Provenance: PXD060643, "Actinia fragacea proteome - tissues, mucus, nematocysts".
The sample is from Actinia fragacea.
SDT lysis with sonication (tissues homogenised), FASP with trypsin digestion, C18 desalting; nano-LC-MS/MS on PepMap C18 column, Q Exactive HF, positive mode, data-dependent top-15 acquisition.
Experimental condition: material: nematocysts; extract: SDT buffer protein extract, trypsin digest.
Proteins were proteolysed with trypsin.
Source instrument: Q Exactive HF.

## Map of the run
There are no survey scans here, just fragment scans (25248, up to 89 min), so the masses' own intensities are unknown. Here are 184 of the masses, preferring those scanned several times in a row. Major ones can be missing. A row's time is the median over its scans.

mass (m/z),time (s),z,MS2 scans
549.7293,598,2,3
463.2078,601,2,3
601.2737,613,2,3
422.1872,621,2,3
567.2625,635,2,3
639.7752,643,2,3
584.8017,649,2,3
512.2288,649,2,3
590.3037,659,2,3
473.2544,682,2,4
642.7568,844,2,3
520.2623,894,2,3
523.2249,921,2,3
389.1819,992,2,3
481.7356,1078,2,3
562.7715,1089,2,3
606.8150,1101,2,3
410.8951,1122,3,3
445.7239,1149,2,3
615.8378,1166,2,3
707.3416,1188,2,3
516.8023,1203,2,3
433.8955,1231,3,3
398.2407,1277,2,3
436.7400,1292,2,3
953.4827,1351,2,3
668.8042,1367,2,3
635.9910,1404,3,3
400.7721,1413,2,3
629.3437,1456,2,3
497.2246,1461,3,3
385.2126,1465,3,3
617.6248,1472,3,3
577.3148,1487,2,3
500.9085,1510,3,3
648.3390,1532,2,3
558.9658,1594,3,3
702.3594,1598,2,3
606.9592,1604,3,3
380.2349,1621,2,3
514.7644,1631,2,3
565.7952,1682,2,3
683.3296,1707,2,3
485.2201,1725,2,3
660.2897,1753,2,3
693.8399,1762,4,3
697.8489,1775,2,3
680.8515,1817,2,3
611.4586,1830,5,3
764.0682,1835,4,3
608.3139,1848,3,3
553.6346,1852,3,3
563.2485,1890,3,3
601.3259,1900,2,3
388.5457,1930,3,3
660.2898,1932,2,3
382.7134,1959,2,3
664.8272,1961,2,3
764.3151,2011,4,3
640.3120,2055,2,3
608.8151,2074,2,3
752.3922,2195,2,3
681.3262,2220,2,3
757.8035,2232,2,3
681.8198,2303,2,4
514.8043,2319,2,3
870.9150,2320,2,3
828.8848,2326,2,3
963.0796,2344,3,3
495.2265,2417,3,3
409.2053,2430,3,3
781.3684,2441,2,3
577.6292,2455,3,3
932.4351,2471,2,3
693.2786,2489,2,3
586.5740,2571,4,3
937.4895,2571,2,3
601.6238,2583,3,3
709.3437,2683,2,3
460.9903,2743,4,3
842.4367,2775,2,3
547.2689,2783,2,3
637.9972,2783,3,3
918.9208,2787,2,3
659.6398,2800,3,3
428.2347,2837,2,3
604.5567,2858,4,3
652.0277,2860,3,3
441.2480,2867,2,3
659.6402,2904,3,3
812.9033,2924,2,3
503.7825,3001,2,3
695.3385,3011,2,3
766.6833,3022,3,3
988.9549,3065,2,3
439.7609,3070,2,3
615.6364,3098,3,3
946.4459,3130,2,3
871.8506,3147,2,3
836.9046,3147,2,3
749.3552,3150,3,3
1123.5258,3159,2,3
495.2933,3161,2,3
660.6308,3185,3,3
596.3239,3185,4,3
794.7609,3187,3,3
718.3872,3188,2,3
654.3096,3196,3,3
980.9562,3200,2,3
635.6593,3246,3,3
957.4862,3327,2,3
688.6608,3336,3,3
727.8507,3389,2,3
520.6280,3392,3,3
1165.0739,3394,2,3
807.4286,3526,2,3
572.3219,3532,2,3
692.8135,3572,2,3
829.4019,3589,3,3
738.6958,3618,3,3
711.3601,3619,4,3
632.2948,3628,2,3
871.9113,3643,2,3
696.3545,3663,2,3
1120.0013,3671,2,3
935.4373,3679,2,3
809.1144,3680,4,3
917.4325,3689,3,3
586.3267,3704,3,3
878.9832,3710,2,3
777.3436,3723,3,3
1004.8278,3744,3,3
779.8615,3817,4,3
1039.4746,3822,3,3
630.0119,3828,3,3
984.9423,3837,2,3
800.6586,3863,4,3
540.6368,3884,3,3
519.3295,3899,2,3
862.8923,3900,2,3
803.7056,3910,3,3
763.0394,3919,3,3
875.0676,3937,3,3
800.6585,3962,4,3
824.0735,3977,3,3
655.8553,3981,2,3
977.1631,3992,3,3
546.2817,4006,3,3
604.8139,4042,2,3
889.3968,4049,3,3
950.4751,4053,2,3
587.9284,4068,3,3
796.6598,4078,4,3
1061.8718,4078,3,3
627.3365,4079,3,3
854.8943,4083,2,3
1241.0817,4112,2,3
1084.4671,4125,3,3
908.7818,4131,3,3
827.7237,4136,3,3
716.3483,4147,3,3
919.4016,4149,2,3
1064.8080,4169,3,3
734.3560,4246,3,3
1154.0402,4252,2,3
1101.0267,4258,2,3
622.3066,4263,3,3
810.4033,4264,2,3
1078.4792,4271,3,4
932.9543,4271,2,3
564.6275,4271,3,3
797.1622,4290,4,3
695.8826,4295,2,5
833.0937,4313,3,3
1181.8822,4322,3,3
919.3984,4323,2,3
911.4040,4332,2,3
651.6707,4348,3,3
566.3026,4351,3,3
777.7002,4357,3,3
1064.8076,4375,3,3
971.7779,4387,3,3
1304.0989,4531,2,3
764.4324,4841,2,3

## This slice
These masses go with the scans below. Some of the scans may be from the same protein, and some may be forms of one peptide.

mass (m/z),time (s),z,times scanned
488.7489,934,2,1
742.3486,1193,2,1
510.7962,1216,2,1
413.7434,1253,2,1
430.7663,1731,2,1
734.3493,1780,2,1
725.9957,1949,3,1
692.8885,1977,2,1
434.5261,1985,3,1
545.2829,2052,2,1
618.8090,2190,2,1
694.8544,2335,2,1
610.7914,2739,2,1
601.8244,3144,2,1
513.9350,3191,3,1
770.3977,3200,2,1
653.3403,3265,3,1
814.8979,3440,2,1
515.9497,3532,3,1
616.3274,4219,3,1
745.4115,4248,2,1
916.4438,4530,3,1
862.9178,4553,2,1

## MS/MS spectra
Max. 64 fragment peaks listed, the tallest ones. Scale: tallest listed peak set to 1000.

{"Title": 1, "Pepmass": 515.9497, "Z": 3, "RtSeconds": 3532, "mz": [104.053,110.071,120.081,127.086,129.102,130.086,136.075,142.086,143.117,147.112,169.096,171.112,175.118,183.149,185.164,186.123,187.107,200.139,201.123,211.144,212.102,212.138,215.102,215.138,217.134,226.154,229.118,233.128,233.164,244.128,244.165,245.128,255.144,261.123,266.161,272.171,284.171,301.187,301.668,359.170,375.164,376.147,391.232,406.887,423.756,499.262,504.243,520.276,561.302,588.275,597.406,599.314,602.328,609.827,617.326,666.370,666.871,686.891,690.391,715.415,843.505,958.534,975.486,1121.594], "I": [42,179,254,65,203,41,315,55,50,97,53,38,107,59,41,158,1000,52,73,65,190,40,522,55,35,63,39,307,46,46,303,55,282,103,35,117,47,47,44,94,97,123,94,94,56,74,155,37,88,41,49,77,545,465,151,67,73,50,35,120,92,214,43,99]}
Proposed peptide: no confident match

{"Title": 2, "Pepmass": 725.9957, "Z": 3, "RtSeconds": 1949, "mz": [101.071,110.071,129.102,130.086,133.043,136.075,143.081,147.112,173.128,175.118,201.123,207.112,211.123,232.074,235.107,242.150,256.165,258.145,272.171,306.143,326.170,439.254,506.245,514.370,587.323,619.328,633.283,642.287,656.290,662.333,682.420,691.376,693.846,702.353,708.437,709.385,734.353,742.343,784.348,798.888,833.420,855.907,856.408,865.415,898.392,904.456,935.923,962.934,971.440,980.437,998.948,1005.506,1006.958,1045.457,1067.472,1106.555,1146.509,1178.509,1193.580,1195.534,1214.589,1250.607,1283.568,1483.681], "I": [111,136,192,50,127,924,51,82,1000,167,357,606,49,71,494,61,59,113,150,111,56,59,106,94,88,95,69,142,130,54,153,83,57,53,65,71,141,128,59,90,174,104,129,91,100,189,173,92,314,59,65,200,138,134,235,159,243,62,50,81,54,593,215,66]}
Proposed peptide: YAAC[Propionamide]NVSIHTFNQSC[Carbamidomethyl]HPR, 70%
Peak annotations: 173.13 -> SI-CO internal, 136.08 -> imm Y, 207.11 -> a2, 235.11 -> b2, 201.12 -> SI internal, 971.44 -> y16^2, 1146.51 -> y9, 1283.57 -> y10, 935.92 -> y15^2, 175.12 -> y1, 272.17 -> y2, 642.29 -> y10^2, 1006.96 -> y17^2, 110.07 -> imm H, 1045.46 -> y8, 656.29 -> y5, 742.34 -> y12^2, 133.04 -> imm C(cam), 101.07 -> imm Q, 306.14 -> b3, 898.39 -> y7, 962.93 -> y16-NH3^2, 633.28 -> y10-H2O^2, 1483.68 -> y12, 784.35 -> y6, 143.08 -> AA internal

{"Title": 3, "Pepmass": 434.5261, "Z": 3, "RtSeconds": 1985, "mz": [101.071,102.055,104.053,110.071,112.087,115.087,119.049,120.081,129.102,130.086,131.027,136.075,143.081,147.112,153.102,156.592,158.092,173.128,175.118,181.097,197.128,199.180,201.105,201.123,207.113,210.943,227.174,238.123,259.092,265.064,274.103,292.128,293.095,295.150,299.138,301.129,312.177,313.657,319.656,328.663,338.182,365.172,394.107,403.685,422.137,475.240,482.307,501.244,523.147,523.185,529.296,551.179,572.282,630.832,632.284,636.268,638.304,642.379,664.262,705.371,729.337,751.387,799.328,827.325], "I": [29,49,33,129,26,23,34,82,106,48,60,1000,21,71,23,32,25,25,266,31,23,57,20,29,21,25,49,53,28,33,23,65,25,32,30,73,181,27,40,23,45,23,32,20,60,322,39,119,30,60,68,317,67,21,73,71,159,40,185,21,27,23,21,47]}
Proposed peptide: unknown

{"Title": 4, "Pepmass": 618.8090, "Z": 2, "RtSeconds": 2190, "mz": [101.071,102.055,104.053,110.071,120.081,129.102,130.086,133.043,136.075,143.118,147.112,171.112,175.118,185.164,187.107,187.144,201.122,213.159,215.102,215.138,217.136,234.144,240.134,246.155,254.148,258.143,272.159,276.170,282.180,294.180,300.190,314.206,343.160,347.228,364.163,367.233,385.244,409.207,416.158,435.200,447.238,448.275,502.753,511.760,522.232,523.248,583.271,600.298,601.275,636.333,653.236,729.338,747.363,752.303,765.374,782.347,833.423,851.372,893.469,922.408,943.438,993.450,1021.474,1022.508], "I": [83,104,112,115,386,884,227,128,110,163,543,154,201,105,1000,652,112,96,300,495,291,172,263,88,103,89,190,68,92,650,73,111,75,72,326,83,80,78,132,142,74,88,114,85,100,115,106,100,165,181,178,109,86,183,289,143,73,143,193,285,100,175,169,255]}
Proposed peptide: DVEKELNDFK, 99%
Peak annotations: 187.11 -> a2, 129.10 -> y1-H2O, 294.18 -> y2, 147.11 -> y1, 120.08 -> imm F, 215.10 -> b2, 765.37 -> y6, 1022.51 -> y8, 130.09 -> y1-NH3, 893.47 -> y7, 636.33 -> y5, 601.28 -> b5, 523.25 -> y4, 502.75 -> y8-H2O^2, 583.27 -> b5-H2O, 102.06 -> imm E, 943.44 -> b8, 747.36 -> y6-H2O, 511.76 -> y8^2, 409.21 -> y3, 343.16 -> LND internal, 447.24 -> y7^2, 276.17 -> y2-H2O

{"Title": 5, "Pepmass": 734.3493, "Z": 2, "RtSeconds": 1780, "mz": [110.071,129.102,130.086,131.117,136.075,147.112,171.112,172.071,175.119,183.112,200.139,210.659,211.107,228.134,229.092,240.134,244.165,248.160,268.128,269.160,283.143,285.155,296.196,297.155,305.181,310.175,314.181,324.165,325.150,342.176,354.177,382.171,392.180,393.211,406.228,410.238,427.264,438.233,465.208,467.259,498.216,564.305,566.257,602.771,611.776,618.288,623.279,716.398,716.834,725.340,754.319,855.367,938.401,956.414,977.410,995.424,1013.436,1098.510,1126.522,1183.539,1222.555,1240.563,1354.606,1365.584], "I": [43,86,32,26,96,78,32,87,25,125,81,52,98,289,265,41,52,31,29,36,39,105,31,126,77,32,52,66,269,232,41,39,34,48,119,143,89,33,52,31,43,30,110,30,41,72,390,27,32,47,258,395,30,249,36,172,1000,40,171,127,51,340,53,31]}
Proposed peptide: LNGGLGTTMGC[Carbamidomethyl]TGTK, 99%
Peak annotations: 1013.44 -> y10, 855.37 -> y8, 623.28 -> y6, 1240.56 -> y13, 228.13 -> b2, 325.15 -> b4-NH3, 229.09 -> NGG internal, 754.32 -> y7, 956.41 -> y9, 342.18 -> b4, 995.42 -> y10-H2O, 1126.52 -> y11, 1183.54 -> y12, 406.23 -> y4, 566.26 -> y5, 285.16 -> b3, 211.11 -> b2-NH3, 172.07 -> NG internal, 129.10 -> y1-H2O, 200.14 -> a2, 147.11 -> y1, 305.18 -> y3, 324.17 -> b4-H2O, 1354.61 -> y14, 314.18 -> a4, 1222.56 -> y13-H2O, 725.34 -> p-H2O^2, 498.22 -> y10-H2O^2, 611.78 -> y13-H2O^2, 438.23 -> b5-NH3, 130.09 -> y1-NH3, 171.11 -> GL internal, 248.16 -> y2, 938.40 -> y9-H2O, 268.13 -> b3-NH3

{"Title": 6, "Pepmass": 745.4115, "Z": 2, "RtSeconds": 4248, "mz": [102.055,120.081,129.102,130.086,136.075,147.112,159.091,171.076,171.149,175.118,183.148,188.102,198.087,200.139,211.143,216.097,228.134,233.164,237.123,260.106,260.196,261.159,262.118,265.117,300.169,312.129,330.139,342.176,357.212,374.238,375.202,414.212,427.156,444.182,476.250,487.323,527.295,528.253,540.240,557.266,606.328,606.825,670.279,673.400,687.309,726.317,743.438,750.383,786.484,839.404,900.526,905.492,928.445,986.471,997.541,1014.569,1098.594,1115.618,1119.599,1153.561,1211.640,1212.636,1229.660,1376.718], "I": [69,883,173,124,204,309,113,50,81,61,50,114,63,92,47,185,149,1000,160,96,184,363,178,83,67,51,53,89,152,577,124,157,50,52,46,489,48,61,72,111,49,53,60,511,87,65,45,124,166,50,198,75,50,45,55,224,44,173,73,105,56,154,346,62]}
Proposed peptide: IFNTNNLWINLK, 99%
Peak annotations: 233.16 -> a2, 120.08 -> imm F, 374.24 -> y3, 673.40 -> y5, 487.32 -> y4, 261.16 -> b2, 1229.66 -> y10, 147.11 -> y1, 1014.57 -> y8, 900.53 -> y7, 216.10 -> NT internal, 260.20 -> y2, 262.12 -> FN internal, 129.10 -> y1-H2O, 1115.62 -> y9, 786.48 -> y6, 414.21 -> NLW internal, 357.21 -> y3-NH3, 228.13 -> NL internal, 375.20 -> b3, 130.09 -> y1-NH3, 188.10 -> NT-CO internal, 159.09 -> imm W, 200.14 -> NL-CO internal, 342.18 -> NNL internal, 687.31 -> b6-NH3, 300.17 -> LW internal, 198.09 -> NT-H2O internal, 1376.72 -> y11, 528.25 -> NNLW internal, 1211.64 -> y10-H2O, 997.54 -> y8-NH3, 330.14 -> NTN internal, 606.83 -> y10-NH3^2, 444.18 -> NTNN internal, 312.13 -> NTN-H2O internal, 606.33 -> y10-H2O^2, 527.30 -> NLWI internal, 476.25 -> b4, 986.47 -> b8-NH3

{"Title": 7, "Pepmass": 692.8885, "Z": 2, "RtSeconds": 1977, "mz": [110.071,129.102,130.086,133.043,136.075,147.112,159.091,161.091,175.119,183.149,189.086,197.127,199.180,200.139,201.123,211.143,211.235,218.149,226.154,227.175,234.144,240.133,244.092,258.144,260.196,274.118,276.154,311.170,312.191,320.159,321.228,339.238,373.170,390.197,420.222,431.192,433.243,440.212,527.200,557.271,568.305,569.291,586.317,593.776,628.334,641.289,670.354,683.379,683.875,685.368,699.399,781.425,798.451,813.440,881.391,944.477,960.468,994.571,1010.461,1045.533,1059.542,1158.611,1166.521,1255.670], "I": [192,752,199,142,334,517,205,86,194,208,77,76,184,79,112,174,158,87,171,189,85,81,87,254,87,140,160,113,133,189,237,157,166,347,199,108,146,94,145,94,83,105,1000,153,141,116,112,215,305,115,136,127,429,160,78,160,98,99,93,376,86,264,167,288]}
Proposed peptide: KPLTMNIPVNEK at M+1, 99%
Peak annotations: 586.32 -> y5, 129.10 -> y1-H2O, 147.11 -> y1, 798.45 -> b7, 1045.53 -> y9, 390.20 -> y3, 683.88 -> p-NH3^2, 1255.67 -> y11, 1158.61 -> y10, 258.14 -> y2-H2O, 321.23 -> b3-H2O, 683.38 -> p-H2O^2, 183.15 -> PL-CO internal, 130.09 -> y1-NH3, 211.14 -> PL internal, 226.15 -> b2, 373.17 -> y3-NH3, 276.15 -> y2, 813.44 -> y7, 944.48 -> y8, 339.24 -> b3, 628.33 -> y11^2, 699.40 -> y6, 312.19 -> PLT internal, 781.43 -> b7-NH3, 685.37 -> b6, 311.17 -> PVN internal, 670.35 -> PLTMNI internal, 569.29 -> y5-NH3, 994.57 -> b9, 557.27 -> PLTMN internal, 440.21 -> PVNE internal, 244.09 -> NE internal, 568.31 -> y5-H2O, 197.13 -> PV internal

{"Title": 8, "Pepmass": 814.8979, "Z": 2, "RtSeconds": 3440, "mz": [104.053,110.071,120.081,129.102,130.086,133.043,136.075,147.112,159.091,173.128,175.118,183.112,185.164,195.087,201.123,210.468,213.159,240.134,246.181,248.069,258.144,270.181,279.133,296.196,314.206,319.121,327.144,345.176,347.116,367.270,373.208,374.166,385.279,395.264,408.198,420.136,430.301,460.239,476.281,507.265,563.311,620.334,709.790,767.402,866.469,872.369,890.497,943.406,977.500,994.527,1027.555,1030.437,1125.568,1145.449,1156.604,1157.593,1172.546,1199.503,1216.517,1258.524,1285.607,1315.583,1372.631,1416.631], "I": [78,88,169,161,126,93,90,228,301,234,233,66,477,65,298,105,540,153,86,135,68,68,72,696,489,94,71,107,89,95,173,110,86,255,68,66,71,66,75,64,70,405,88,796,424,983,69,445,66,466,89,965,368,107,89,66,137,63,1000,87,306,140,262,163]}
Proposed peptide: unassigned

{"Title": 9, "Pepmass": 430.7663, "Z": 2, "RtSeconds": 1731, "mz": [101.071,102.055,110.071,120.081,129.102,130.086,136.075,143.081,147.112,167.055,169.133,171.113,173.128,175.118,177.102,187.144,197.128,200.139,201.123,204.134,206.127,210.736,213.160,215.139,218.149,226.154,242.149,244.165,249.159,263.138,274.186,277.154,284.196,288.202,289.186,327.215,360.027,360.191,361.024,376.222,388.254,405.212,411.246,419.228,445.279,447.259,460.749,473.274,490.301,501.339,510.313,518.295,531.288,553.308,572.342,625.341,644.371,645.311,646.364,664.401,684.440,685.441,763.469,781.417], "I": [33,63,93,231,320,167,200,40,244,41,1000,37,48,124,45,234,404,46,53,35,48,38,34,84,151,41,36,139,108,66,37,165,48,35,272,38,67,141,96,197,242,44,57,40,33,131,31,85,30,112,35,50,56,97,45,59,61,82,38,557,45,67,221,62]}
Proposed peptide: PVYIVAAK, 99%
Peak annotations: 169.13 -> a2, 664.40 -> y6, 197.13 -> b2, 129.10 -> y1-H2O, 289.19 -> y3, 147.11 -> y1, 388.25 -> y4, 763.47 -> y7, 136.08 -> imm Y, 376.22 -> VYI internal, 130.09 -> y1-NH3, 277.15 -> YI internal, 218.15 -> y2, 360.19 -> b3, 447.26 -> YIVA internal, 501.34 -> y5, 249.16 -> YI-CO internal, 473.27 -> b4, 263.14 -> VY internal, 201.12 -> y2-NH3, 284.20 -> IVA internal, 200.14 -> y2-H2O, 572.34 -> b5, 143.08 -> AA internal, 171.11 -> VA internal, 242.15 -> VAA internal, 213.16 -> IV internal, 445.28 -> a4

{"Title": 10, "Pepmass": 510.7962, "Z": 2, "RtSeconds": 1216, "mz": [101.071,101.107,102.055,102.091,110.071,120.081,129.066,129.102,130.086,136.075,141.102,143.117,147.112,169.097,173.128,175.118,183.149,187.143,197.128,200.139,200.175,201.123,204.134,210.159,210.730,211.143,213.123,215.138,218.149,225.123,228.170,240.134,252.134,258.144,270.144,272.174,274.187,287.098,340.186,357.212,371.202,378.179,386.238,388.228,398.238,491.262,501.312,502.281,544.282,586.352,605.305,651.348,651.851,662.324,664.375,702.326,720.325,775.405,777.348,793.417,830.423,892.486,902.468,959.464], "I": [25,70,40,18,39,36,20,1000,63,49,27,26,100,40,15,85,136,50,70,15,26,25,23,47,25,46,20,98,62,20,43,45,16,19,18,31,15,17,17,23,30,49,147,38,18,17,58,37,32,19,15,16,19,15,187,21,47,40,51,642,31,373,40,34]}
Proposed peptide: KVEYINVR, 99%
Peak annotations: 793.42 -> y6, 892.49 -> y7, 664.38 -> y5, 175.12 -> y1, 101.11 -> a1, 501.31 -> y4, 136.08 -> imm Y, 210.16 -> b2-H2O, 211.14 -> b2-NH3, 228.17 -> b2, 775.41 -> y6-H2O, 102.06 -> imm E, 388.23 -> y3, 502.28 -> p-NH3^2, 371.20 -> y3-NH3, 200.18 -> a2, 357.21 -> b3, 340.19 -> b3-NH3, 274.19 -> y2
Likely interfering peptide: KVTIKEDESLPAAK, 3+, precursor 510.29. Ions: 147.11 -> y1, 218.15 -> y2, 386.24 -> y4, 586.35 -> y6, 830.42 -> y8, 959.46 -> y9

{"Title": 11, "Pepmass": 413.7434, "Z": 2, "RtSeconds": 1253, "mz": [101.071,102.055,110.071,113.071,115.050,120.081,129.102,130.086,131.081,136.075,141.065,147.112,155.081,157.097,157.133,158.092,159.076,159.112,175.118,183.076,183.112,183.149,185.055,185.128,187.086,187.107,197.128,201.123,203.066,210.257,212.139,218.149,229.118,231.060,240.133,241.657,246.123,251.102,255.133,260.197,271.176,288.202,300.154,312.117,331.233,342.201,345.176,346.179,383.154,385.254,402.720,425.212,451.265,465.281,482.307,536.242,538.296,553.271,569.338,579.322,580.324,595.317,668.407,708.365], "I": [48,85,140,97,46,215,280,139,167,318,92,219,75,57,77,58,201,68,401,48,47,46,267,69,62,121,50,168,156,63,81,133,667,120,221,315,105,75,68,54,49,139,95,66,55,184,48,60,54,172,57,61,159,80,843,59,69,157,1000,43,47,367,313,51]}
Proposed peptide: GTVSPPLR, 99%
Peak annotations: 569.34 -> y5, 482.31 -> y4, 175.12 -> y1, 241.66 -> y4^2, 668.41 -> y6, 240.13 -> b3-H2O, 159.08 -> b2, 385.25 -> y3, 201.12 -> TV internal, 131.08 -> a2, 288.20 -> y2, 187.11 -> VS internal, 141.07 -> b2-H2O, 465.28 -> y4-NH3, 159.11 -> VS-CO internal, 158.09 -> y1-NH3, 271.18 -> y2-NH3, 345.18 -> b4, 183.11 -> TV-H2O internal

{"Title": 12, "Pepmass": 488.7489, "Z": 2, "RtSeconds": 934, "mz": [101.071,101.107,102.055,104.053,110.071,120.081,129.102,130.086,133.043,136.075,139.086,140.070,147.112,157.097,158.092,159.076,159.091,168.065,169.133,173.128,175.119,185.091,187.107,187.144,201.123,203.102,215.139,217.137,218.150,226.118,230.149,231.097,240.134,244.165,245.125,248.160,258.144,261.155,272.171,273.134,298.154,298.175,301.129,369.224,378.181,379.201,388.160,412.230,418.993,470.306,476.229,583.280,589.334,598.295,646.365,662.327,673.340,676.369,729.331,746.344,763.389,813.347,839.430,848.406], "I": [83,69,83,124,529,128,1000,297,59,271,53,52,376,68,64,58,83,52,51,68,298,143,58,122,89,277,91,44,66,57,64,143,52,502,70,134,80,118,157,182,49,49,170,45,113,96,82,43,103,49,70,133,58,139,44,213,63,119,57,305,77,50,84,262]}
Proposed peptide: HYSPIMTK, 99%
Peak annotations: 129.10 -> y1-H2O, 110.07 -> imm H, 147.11 -> y1, 130.09 -> y1-NH3, 136.08 -> imm Y, 273.13 -> a2, 301.13 -> b2, 598.30 -> b5, 248.16 -> y2, 104.05 -> imm M, 676.37 -> y6, 379.20 -> y3, 839.43 -> y7, 388.16 -> b3, 101.11 -> imm K, 230.15 -> y2-H2O, 589.33 -> y5, 729.33 -> b6, 298.18 -> SPI internal

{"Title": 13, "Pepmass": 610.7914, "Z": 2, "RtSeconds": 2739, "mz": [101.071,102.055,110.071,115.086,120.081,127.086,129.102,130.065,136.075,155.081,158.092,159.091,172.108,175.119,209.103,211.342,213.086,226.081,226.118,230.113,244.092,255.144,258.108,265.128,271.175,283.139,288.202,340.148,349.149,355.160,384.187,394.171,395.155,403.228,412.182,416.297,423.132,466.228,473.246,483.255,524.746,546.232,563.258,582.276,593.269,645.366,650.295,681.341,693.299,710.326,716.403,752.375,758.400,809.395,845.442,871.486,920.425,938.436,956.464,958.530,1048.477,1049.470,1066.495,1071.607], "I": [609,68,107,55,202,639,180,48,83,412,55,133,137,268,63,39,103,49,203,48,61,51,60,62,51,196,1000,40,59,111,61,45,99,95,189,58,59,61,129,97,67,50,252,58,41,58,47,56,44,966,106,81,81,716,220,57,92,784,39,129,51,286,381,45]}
Proposed peptide: GPQEVFC[Carbamidomethyl]DLR, 99%
Peak annotations: 288.20 -> y2, 710.33 -> y5, 938.44 -> y7, 809.40 -> y6, 127.09 -> a2, 101.07 -> imm Q, 155.08 -> b2, 1066.50 -> y8, 1049.47 -> y8-NH3, 175.12 -> y1, 563.26 -> y4, 226.12 -> PQ internal, 120.08 -> imm F, 283.14 -> b3, 412.18 -> b4, 355.16 -> PQE internal, 395.16 -> b4-NH3, 403.23 -> y3, 920.43 -> y7-H2O, 102.06 -> imm E, 524.75 -> y8-H2O^2, 265.13 -> b3-H2O, 384.19 -> a4, 258.11 -> QE internal, 423.13 -> FC[Carbamidomethyl]D internal, 582.28 -> y9^2, 158.09 -> y1-NH3, 255.14 -> a3, 1048.48 -> y8-H2O, 271.18 -> y2-NH3, 546.23 -> y4-NH3, 230.11 -> QE-CO internal, 394.17 -> b4-H2O, 693.30 -> y5-NH3

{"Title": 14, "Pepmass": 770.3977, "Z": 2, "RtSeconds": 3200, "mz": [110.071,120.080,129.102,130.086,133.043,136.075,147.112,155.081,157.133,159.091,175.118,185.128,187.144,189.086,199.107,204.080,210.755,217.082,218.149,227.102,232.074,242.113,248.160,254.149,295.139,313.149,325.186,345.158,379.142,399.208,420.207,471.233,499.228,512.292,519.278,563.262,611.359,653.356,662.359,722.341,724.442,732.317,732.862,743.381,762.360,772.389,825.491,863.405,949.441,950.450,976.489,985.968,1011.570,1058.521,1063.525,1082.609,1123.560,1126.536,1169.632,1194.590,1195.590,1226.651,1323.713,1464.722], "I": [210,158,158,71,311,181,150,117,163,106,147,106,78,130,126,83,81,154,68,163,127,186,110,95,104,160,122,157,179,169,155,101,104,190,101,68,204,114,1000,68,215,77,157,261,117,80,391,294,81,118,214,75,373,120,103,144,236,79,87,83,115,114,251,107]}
Proposed peptide: SEPGSAWTLVLSHR, 99%
Peak annotations: 662.36 -> y12^2, 825.49 -> y7, 1011.57 -> y8, 1323.71 -> y12, 1123.56 -> b11-H2O, 724.44 -> y6, 110.07 -> imm H, 611.36 -> y5, 512.29 -> y4, 242.11 -> PGS internal, 399.21 -> y3, 227.10 -> EP internal, 313.15 -> PGSA internal, 217.08 -> b2, 175.12 -> y1, 1082.61 -> y9, 189.09 -> a2, 199.11 -> EP-CO internal, 155.08 -> PG internal, 653.36 -> y12-H2O^2, 1226.65 -> y11, 159.09 -> imm W, 499.23 -> PGSAW internal, 1169.63 -> y10

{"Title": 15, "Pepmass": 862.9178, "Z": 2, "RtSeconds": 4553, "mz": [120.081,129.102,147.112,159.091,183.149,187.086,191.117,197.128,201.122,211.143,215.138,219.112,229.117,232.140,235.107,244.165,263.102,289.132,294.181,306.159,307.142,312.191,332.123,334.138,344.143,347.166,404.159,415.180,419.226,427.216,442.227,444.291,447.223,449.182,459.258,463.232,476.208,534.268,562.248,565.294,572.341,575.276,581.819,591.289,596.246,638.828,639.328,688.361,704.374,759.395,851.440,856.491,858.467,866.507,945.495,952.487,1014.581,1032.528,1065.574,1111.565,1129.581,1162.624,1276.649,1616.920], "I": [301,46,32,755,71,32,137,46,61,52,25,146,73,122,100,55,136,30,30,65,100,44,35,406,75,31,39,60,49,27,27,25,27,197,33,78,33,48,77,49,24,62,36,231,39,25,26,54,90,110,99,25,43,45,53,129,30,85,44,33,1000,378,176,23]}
Proposed peptide: FADLDPLTFNGAGVC[Carbamidomethyl]K, 99%
Peak annotations: 334.14 -> b3, 120.08 -> imm F, 591.29 -> y6, 219.11 -> b2, 191.12 -> a2, 307.14 -> y2, 463.23 -> y4, 562.25 -> b5, 344.14 -> DLD internal, 415.18 -> ADLD internal, 419.23 -> a4, 534.27 -> y5, 129.10 -> y1-H2O, 312.19 -> PLT internal, 459.26 -> PLTF internal, 147.11 -> y1, 289.13 -> y2-H2O, 294.18 -> PLT-H2O internal, 427.22 -> DPLT internal, 447.22 -> b4

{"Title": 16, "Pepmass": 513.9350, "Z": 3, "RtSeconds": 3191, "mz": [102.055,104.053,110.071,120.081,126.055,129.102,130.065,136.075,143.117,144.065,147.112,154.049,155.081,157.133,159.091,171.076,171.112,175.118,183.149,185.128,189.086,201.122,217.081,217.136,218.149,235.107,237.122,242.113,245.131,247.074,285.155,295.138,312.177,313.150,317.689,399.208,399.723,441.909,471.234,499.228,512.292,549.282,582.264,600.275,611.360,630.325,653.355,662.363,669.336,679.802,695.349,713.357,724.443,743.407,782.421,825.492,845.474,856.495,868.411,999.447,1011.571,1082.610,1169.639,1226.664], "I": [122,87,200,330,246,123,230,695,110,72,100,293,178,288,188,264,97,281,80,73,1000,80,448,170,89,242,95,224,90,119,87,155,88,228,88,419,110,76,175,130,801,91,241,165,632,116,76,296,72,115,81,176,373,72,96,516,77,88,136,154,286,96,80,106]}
The same neutral mass as scan 14, in a different charge state and at about the same time. Shared peaks include scan 14's y5, y6, y7, y8, y9, y10, y11 and y12^2.
Proposed peptide: SEPGSAWTLVLSHR, 99%
Peak annotations: 189.09 -> a2, 512.29 -> y4, 611.36 -> y5, 825.49 -> y7, 217.08 -> b2, 399.21 -> y3, 724.44 -> y6, 662.36 -> y12^2, 1011.57 -> y8, 175.12 -> y1, 313.15 -> PGSA internal, 242.11 -> PGS internal, 110.07 -> imm H, 159.09 -> imm W, 155.08 -> PG internal, 600.28 -> PGSAWT internal, 499.23 -> PGSAW internal, 102.06 -> imm E, 1226.66 -> y11, 1082.61 -> y9, 312.18 -> y2, 1169.64 -> y10, 201.12 -> LS internal, 653.36 -> y12-H2O^2, 441.91 -> y12^3

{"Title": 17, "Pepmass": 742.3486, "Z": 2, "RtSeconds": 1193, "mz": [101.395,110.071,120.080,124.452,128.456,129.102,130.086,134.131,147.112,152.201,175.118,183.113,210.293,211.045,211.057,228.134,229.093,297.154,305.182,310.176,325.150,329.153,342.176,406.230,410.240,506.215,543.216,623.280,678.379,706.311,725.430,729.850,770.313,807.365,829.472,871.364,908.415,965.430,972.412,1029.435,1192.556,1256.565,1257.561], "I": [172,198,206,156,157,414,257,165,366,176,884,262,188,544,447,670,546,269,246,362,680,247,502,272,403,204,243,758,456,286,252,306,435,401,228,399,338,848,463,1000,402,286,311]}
Relative to scan 5, the neutral mass is about 16.00 Da heavier. Recurring here: that scan's b2, b4, y1, y3, y4 and y6. Moved by the same mass: that scan's y7 to 770.31, y8 to 871.36, y9 to 972.41, y10 to 1029.44, y13 to 1256.57.
Proposed peptide: LNGGLGTTM[Oxidation]GC[Carbamidomethyl]TGTK, 99%
Peak annotations: 1029.44 -> y10, 965.43 -> y10-CH4SO, 623.28 -> y6, 325.15 -> b4-NH3, 228.13 -> b2, 229.09 -> NGG internal, 342.18 -> b4, 972.41 -> y9, 770.31 -> y7, 129.10 -> y1-H2O, 1192.56 -> y13-CH4SO, 807.37 -> y8-CH4SO, 871.36 -> y8, 147.11 -> y1, 908.42 -> y9-CH4SO, 1257.56 -> y13 13C, 1256.57 -> y13, 406.23 -> y4, 130.09 -> y1-NH3, 305.18 -> y3, 506.22 -> y10-H2O^2

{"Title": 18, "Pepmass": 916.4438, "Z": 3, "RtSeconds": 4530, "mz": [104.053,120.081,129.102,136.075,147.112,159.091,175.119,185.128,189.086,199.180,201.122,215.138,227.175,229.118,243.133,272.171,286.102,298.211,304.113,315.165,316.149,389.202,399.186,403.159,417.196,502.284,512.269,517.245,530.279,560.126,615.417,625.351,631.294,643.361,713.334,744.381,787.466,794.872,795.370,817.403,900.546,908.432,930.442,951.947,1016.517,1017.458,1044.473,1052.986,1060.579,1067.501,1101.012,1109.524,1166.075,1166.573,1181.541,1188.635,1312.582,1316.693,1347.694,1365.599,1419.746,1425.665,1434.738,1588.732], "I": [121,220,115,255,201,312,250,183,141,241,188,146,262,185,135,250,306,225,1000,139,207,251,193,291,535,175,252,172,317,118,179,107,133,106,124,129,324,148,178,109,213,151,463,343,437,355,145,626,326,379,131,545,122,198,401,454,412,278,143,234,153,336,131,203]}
Proposed peptide: TSDLLLAMSNLYLMNHGELNMNPR, 90%
Peak annotations: 304.11 -> b3, 1052.99 -> y18^2, 1109.52 -> y19^2, 417.20 -> b4, 930.44 -> y8, 1312.58 -> y11, 1181.54 -> y10, 1067.50 -> y9, 1017.46 -> y17^2, 951.95 -> y16^2, 1425.67 -> y12, 530.28 -> b5, 286.10 -> b3-H2O, 227.18 -> LL internal, 136.08 -> imm Y, 512.27 -> b5-H2O, 389.20 -> a4, 175.12 -> y1, 272.17 -> y2, 199.18 -> LL-CO internal, 298.21 -> LLA internal, 316.15 -> y5^2, 1588.73 -> y13, 1166.57 -> y20^2 13C, 399.19 -> b4-H2O, 201.12 -> DL-CO internal, 229.12 -> DL internal, 185.13 -> LA internal, 795.37 -> y13^2 13C, 502.28 -> a5, 908.43 -> y15^2, 794.87 -> y13^2, 215.14 -> EL-CO internal, 1044.47 -> y18-NH3^2, 189.09 -> b2, 315.17 -> SNL internal, 243.13 -> EL internal, 631.29 -> y5, 1101.01 -> y19-NH3^2, 744.38 -> y6, 713.33 -> y12^2, 1166.08 -> y20^2, 104.05 -> imm M, 625.35 -> b6-H2O, 643.36 -> b6

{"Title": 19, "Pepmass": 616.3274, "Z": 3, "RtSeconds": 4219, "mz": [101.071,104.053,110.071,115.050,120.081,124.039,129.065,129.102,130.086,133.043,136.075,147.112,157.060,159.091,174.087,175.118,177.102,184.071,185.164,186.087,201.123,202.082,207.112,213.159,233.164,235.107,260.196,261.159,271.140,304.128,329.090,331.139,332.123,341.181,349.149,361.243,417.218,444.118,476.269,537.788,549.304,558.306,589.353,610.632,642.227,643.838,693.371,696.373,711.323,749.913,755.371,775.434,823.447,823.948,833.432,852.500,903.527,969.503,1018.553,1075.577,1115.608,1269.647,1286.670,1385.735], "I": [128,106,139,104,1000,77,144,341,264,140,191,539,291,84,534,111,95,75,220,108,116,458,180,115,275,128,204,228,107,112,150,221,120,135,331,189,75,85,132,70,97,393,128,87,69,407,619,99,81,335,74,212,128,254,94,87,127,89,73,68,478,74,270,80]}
Proposed peptide: NSFLVGNPDKWLDTLK, 99%
Peak annotations: 120.08 -> imm F, 693.37 -> y12^2, 147.11 -> y1, 174.09 -> a2, 1115.61 -> y9, 202.08 -> b2, 643.84 -> y11^2, 558.31 -> y9^2, 129.10 -> y1-H2O, 749.91 -> y13^2, 349.15 -> b3, 233.16 -> FL-CO internal, 1286.67 -> y11, 130.09 -> y1-NH3, 261.16 -> FL internal, 331.14 -> b3-H2O, 185.16 -> LV-CO internal, 775.43 -> y6, 260.20 -> y2, 361.24 -> y3, 207.11 -> SF-CO internal, 341.18 -> PDK internal, 476.27 -> y4, 235.11 -> SF internal, 589.35 -> y5, 823.45 -> y14^2, 903.53 -> y7, 332.12 -> b3-NH3, 213.16 -> LV internal, 271.14 -> VGN internal, 549.30 -> y9-H2O^2, 159.09 -> imm W, 1385.74 -> y12, 184.07 -> b2-H2O, 1269.65 -> y11-NH3, 755.37 -> PDKWLD internal, 1018.55 -> y8

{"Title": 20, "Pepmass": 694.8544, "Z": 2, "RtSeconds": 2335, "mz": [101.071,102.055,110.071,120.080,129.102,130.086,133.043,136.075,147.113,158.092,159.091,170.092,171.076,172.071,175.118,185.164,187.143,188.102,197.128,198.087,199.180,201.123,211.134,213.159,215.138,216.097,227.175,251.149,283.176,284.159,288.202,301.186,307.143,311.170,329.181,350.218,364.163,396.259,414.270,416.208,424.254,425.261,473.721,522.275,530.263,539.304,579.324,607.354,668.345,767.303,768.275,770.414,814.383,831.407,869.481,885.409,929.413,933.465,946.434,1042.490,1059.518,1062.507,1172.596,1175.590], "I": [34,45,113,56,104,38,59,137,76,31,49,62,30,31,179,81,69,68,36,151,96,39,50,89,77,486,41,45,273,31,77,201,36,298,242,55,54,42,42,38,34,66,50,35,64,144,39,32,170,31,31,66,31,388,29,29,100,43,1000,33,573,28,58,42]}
Proposed peptide: GGTLIDYENHLR at M+1, 99%
Peak annotations: 946.43 -> y7, 1059.52 -> y8, 216.10 -> b3, 831.41 -> y6, 311.17 -> b4-H2O, 329.18 -> b4, 301.19 -> a4, 175.12 -> y1, 668.35 -> y5, 198.09 -> b3-H2O, 539.30 -> y4, 136.08 -> imm Y, 110.07 -> imm H, 929.41 -> y7-NH3, 199.18 -> LI-CO internal, 215.14 -> TL internal, 288.20 -> y2, 187.14 -> TL-CO internal, 188.10 -> a3, 425.26 -> y3, 530.26 -> y8^2, 1172.60 -> y9, 473.72 -> y7^2, 102.06 -> imm E, 251.15 -> HL internal, 227.18 -> LI internal, 416.21 -> y6^2, 197.13 -> TL-H2O internal, 522.28 -> y4-NH3, 424.25 -> b5-H2O, 1042.49 -> y8-NH3, 814.38 -> y6-NH3, 158.09 -> y1-NH3

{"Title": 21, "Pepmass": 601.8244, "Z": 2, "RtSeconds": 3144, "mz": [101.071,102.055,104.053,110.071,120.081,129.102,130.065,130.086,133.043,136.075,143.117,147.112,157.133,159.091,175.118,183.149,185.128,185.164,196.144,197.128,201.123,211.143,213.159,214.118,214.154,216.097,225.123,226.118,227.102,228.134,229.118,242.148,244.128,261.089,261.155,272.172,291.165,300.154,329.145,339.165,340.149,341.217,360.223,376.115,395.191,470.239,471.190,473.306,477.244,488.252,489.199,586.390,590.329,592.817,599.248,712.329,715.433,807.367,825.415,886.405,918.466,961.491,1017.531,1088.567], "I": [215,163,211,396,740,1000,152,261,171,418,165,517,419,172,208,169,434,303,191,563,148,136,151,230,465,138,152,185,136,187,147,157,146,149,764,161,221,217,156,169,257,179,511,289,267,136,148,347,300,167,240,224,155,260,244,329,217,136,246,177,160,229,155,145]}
Proposed peptide: QLDMEIIVNK, 99%
Peak annotations: 129.10 -> y1-H2O, 261.16 -> y2, 147.11 -> y1, 360.22 -> y3, 214.15 -> a2, 473.31 -> y4, 712.33 -> b6-H2O, 376.12 -> DME internal, 130.09 -> y1-NH3, 592.82 -> p-H2O^2, 340.15 -> b3-NH3, 825.42 -> b7-H2O, 599.25 -> b5-H2O, 489.20 -> LDME internal, 961.49 -> y8, 586.39 -> y5, 715.43 -> y6, 101.07 -> a1, 104.05 -> imm M, 339.17 -> b3-H2O, 102.06 -> imm E, 242.15 -> b2, 225.12 -> b2-NH3, 471.19 -> b4-NH3, 244.13 -> y2-NH3

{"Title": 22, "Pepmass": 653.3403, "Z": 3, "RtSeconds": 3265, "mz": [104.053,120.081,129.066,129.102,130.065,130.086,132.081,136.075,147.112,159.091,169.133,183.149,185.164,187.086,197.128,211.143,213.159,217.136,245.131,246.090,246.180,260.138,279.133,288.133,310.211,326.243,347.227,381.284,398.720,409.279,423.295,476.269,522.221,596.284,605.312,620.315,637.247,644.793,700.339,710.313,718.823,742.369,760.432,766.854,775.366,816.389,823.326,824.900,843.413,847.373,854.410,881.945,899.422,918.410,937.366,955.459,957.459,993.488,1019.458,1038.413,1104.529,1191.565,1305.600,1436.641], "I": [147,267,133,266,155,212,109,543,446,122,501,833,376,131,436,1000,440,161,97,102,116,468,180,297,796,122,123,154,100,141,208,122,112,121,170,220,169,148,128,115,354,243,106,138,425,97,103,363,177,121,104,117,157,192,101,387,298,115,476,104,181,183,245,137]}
Proposed peptide: VPLVLMNSFNTHEETVK, 99%
Peak annotations: 211.14 -> PL internal, 183.15 -> PL-CO internal, 310.21 -> b3, 169.13 -> a2, 147.11 -> y1, 213.16 -> LV internal, 197.13 -> b2, 775.37 -> y13^2, 185.16 -> LV-CO internal, 824.90 -> y14^2, 718.82 -> y12^2, 957.46 -> y8, 120.08 -> imm F, 129.10 -> y1-H2O, 1305.60 -> y11, 742.37 -> y6, 620.32 -> y16^3, 130.09 -> y1-NH3, 423.30 -> PLVL internal, 1191.57 -> y10, 1104.53 -> y9, 843.41 -> y7, 605.31 -> y5, 217.14 -> LM-CO internal, 381.28 -> a4, 644.79 -> y11-NH3^2, 104.05 -> imm M, 409.28 -> b4, 766.85 -> y13-NH3^2, 1436.64 -> y12, 347.23 -> y3, 476.27 -> y4, 326.24 -> LVL internal, 596.28 -> y10^2, 246.18 -> y2, 710.31 -> y12-NH3^2, 246.09 -> MN internal, 816.39 -> y14-NH3^2, 245.13 -> LM internal

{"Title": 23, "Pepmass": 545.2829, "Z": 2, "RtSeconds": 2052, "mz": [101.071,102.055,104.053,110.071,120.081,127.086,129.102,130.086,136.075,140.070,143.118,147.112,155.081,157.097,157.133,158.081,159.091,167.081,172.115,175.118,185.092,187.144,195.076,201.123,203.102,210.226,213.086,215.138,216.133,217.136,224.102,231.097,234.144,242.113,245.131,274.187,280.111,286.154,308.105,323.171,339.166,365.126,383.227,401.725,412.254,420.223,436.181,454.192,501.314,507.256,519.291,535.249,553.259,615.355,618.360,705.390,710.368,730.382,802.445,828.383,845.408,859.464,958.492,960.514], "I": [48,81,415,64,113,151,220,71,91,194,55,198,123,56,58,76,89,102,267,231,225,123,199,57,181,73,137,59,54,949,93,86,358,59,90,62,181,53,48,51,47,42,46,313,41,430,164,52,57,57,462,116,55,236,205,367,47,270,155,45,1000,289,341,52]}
Proposed peptide: ETGPSVVWSK, 99%
Peak annotations: 519.29 -> y4, 420.22 -> y3, 705.39 -> y6, 234.14 -> y2, 401.73 -> y7^2, 859.46 -> y8, 129.10 -> y1-H2O, 618.36 -> y5, 147.11 -> y1, 203.10 -> a2, 802.45 -> y7, 213.09 -> b2-H2O, 224.10 -> GPS-H2O internal, 159.09 -> imm W, 231.10 -> b2, 102.06 -> a1, 130.09 -> y1-NH3, 242.11 -> GPS internal, 553.26 -> b6-H2O, 216.13 -> y2-H2O, 960.51 -> y9, 454.19 -> b5-H2O, 383.23 -> PSVV internal

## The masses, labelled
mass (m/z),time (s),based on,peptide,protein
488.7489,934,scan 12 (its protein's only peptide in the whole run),HYSPIMTK,Palmitoyltransferase (A0A6P8ISD9) (rests on one peptide)
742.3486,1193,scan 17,LNGGLGTTM[Oxidation]GC[Carbamidomethyl]TGTK,UTP--glucose-1-phosphate uridylyltransferase (A0A6P8HQL2)
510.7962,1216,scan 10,KVEYINVR,Uncharacterized protein LOC116301872 isoform X1 (A0A6P8IJ57)
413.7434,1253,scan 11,GTVSPPLR,Uncharacterized protein LOC116290833 (A0A6P8HMD4)
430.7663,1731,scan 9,PVYIVAAK,"3-ketoacyl-CoA thiolase, mitochondrial-like (A0A6P8J7X2)"
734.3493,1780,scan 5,LNGGLGTTMGC[Carbamidomethyl]TGTK,UTP--glucose-1-phosphate uridylyltransferase (A0A6P8HQL2)
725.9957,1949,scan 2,YAAC[Propionamide]NVSIHTFNQSC[Carbamidomethyl]HPR (uncertain),"UTP--glucose-1-phosphate uridylyltransferase (A0A6P8HQL2), if the peptide is right"
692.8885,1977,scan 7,KPLTMNIPVNEK at M+1,Uncharacterized protein LOC116301872 isoform X1 (A0A6P8IJ57)
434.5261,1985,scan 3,no label,-
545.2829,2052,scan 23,ETGPSVVWSK,UTP--glucose-1-phosphate uridylyltransferase (A0A6P8HQL2)
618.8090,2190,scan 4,DVEKELNDFK,UTP--glucose-1-phosphate uridylyltransferase (A0A6P8HQL2)
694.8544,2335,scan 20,GGTLIDYENHLR at M+1,UTP--glucose-1-phosphate uridylyltransferase (A0A6P8HQL2)
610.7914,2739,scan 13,GPQEVFC[Carbamidomethyl]DLR,Uncharacterized protein LOC116301872 isoform X1 (A0A6P8IJ57)
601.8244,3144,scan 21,QLDMEIIVNK,UTP--glucose-1-phosphate uridylyltransferase (A0A6P8HQL2)
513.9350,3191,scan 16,SEPGSAWTLVLSHR,Uncharacterized protein LOC116301872 isoform X1 (A0A6P8IJ57)
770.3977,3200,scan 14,SEPGSAWTLVLSHR,Uncharacterized protein LOC116301872 isoform X1 (A0A6P8IJ57)
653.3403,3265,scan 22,VPLVLMNSFNTHEETVK,UTP--glucose-1-phosphate uridylyltransferase (A0A6P8HQL2)
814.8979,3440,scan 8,no label,-
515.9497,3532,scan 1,no label,-
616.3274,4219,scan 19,NSFLVGNPDKWLDTLK,Uncharacterized protein LOC116290833 (A0A6P8HMD4)
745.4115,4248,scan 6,IFNTNNLWINLK,UTP--glucose-1-phosphate uridylyltransferase (A0A6P8HQL2)
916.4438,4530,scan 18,TSDLLLAMSNLYLMNHGELNMNPR,UTP--glucose-1-phosphate uridylyltransferase (A0A6P8HQL2)
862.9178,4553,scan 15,FADLDPLTFNGAGVC[Carbamidomethyl]K,Uncharacterized protein LOC116301872 isoform X1 (A0A6P8IJ57)

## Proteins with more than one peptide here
- Scans 4, 5, 6, 17, 18, 20, 21, 22 and 23: 8 peptides of UTP--glucose-1-phosphate uridylyltransferase (LOC116294383, A0A6P8HQL2, Actinia tenebrosa). These scans cover residues 39-48, 57-66, 101-115, 145-161, 276-287, 310-321, 331-340 and 382-405 of its 492 residues. Scan 2 may belong here too.
- Scans 7, 10, 13, 14, 15 and 16: 5 peptides of Uncharacterized protein LOC116301872 isoform X1 (LOC116301872, A0A6P8IJ57, Actinia tenebrosa). These scans cover residues 93-116, 130-141 and 184-207 of its 279 residues.
- Scans 11 and 19: 2 peptides of Uncharacterized protein LOC116290833 (LOC116290833, A0A6P8HMD4, Actinia tenebrosa). These scans cover residues 739-762 of its 769 residues.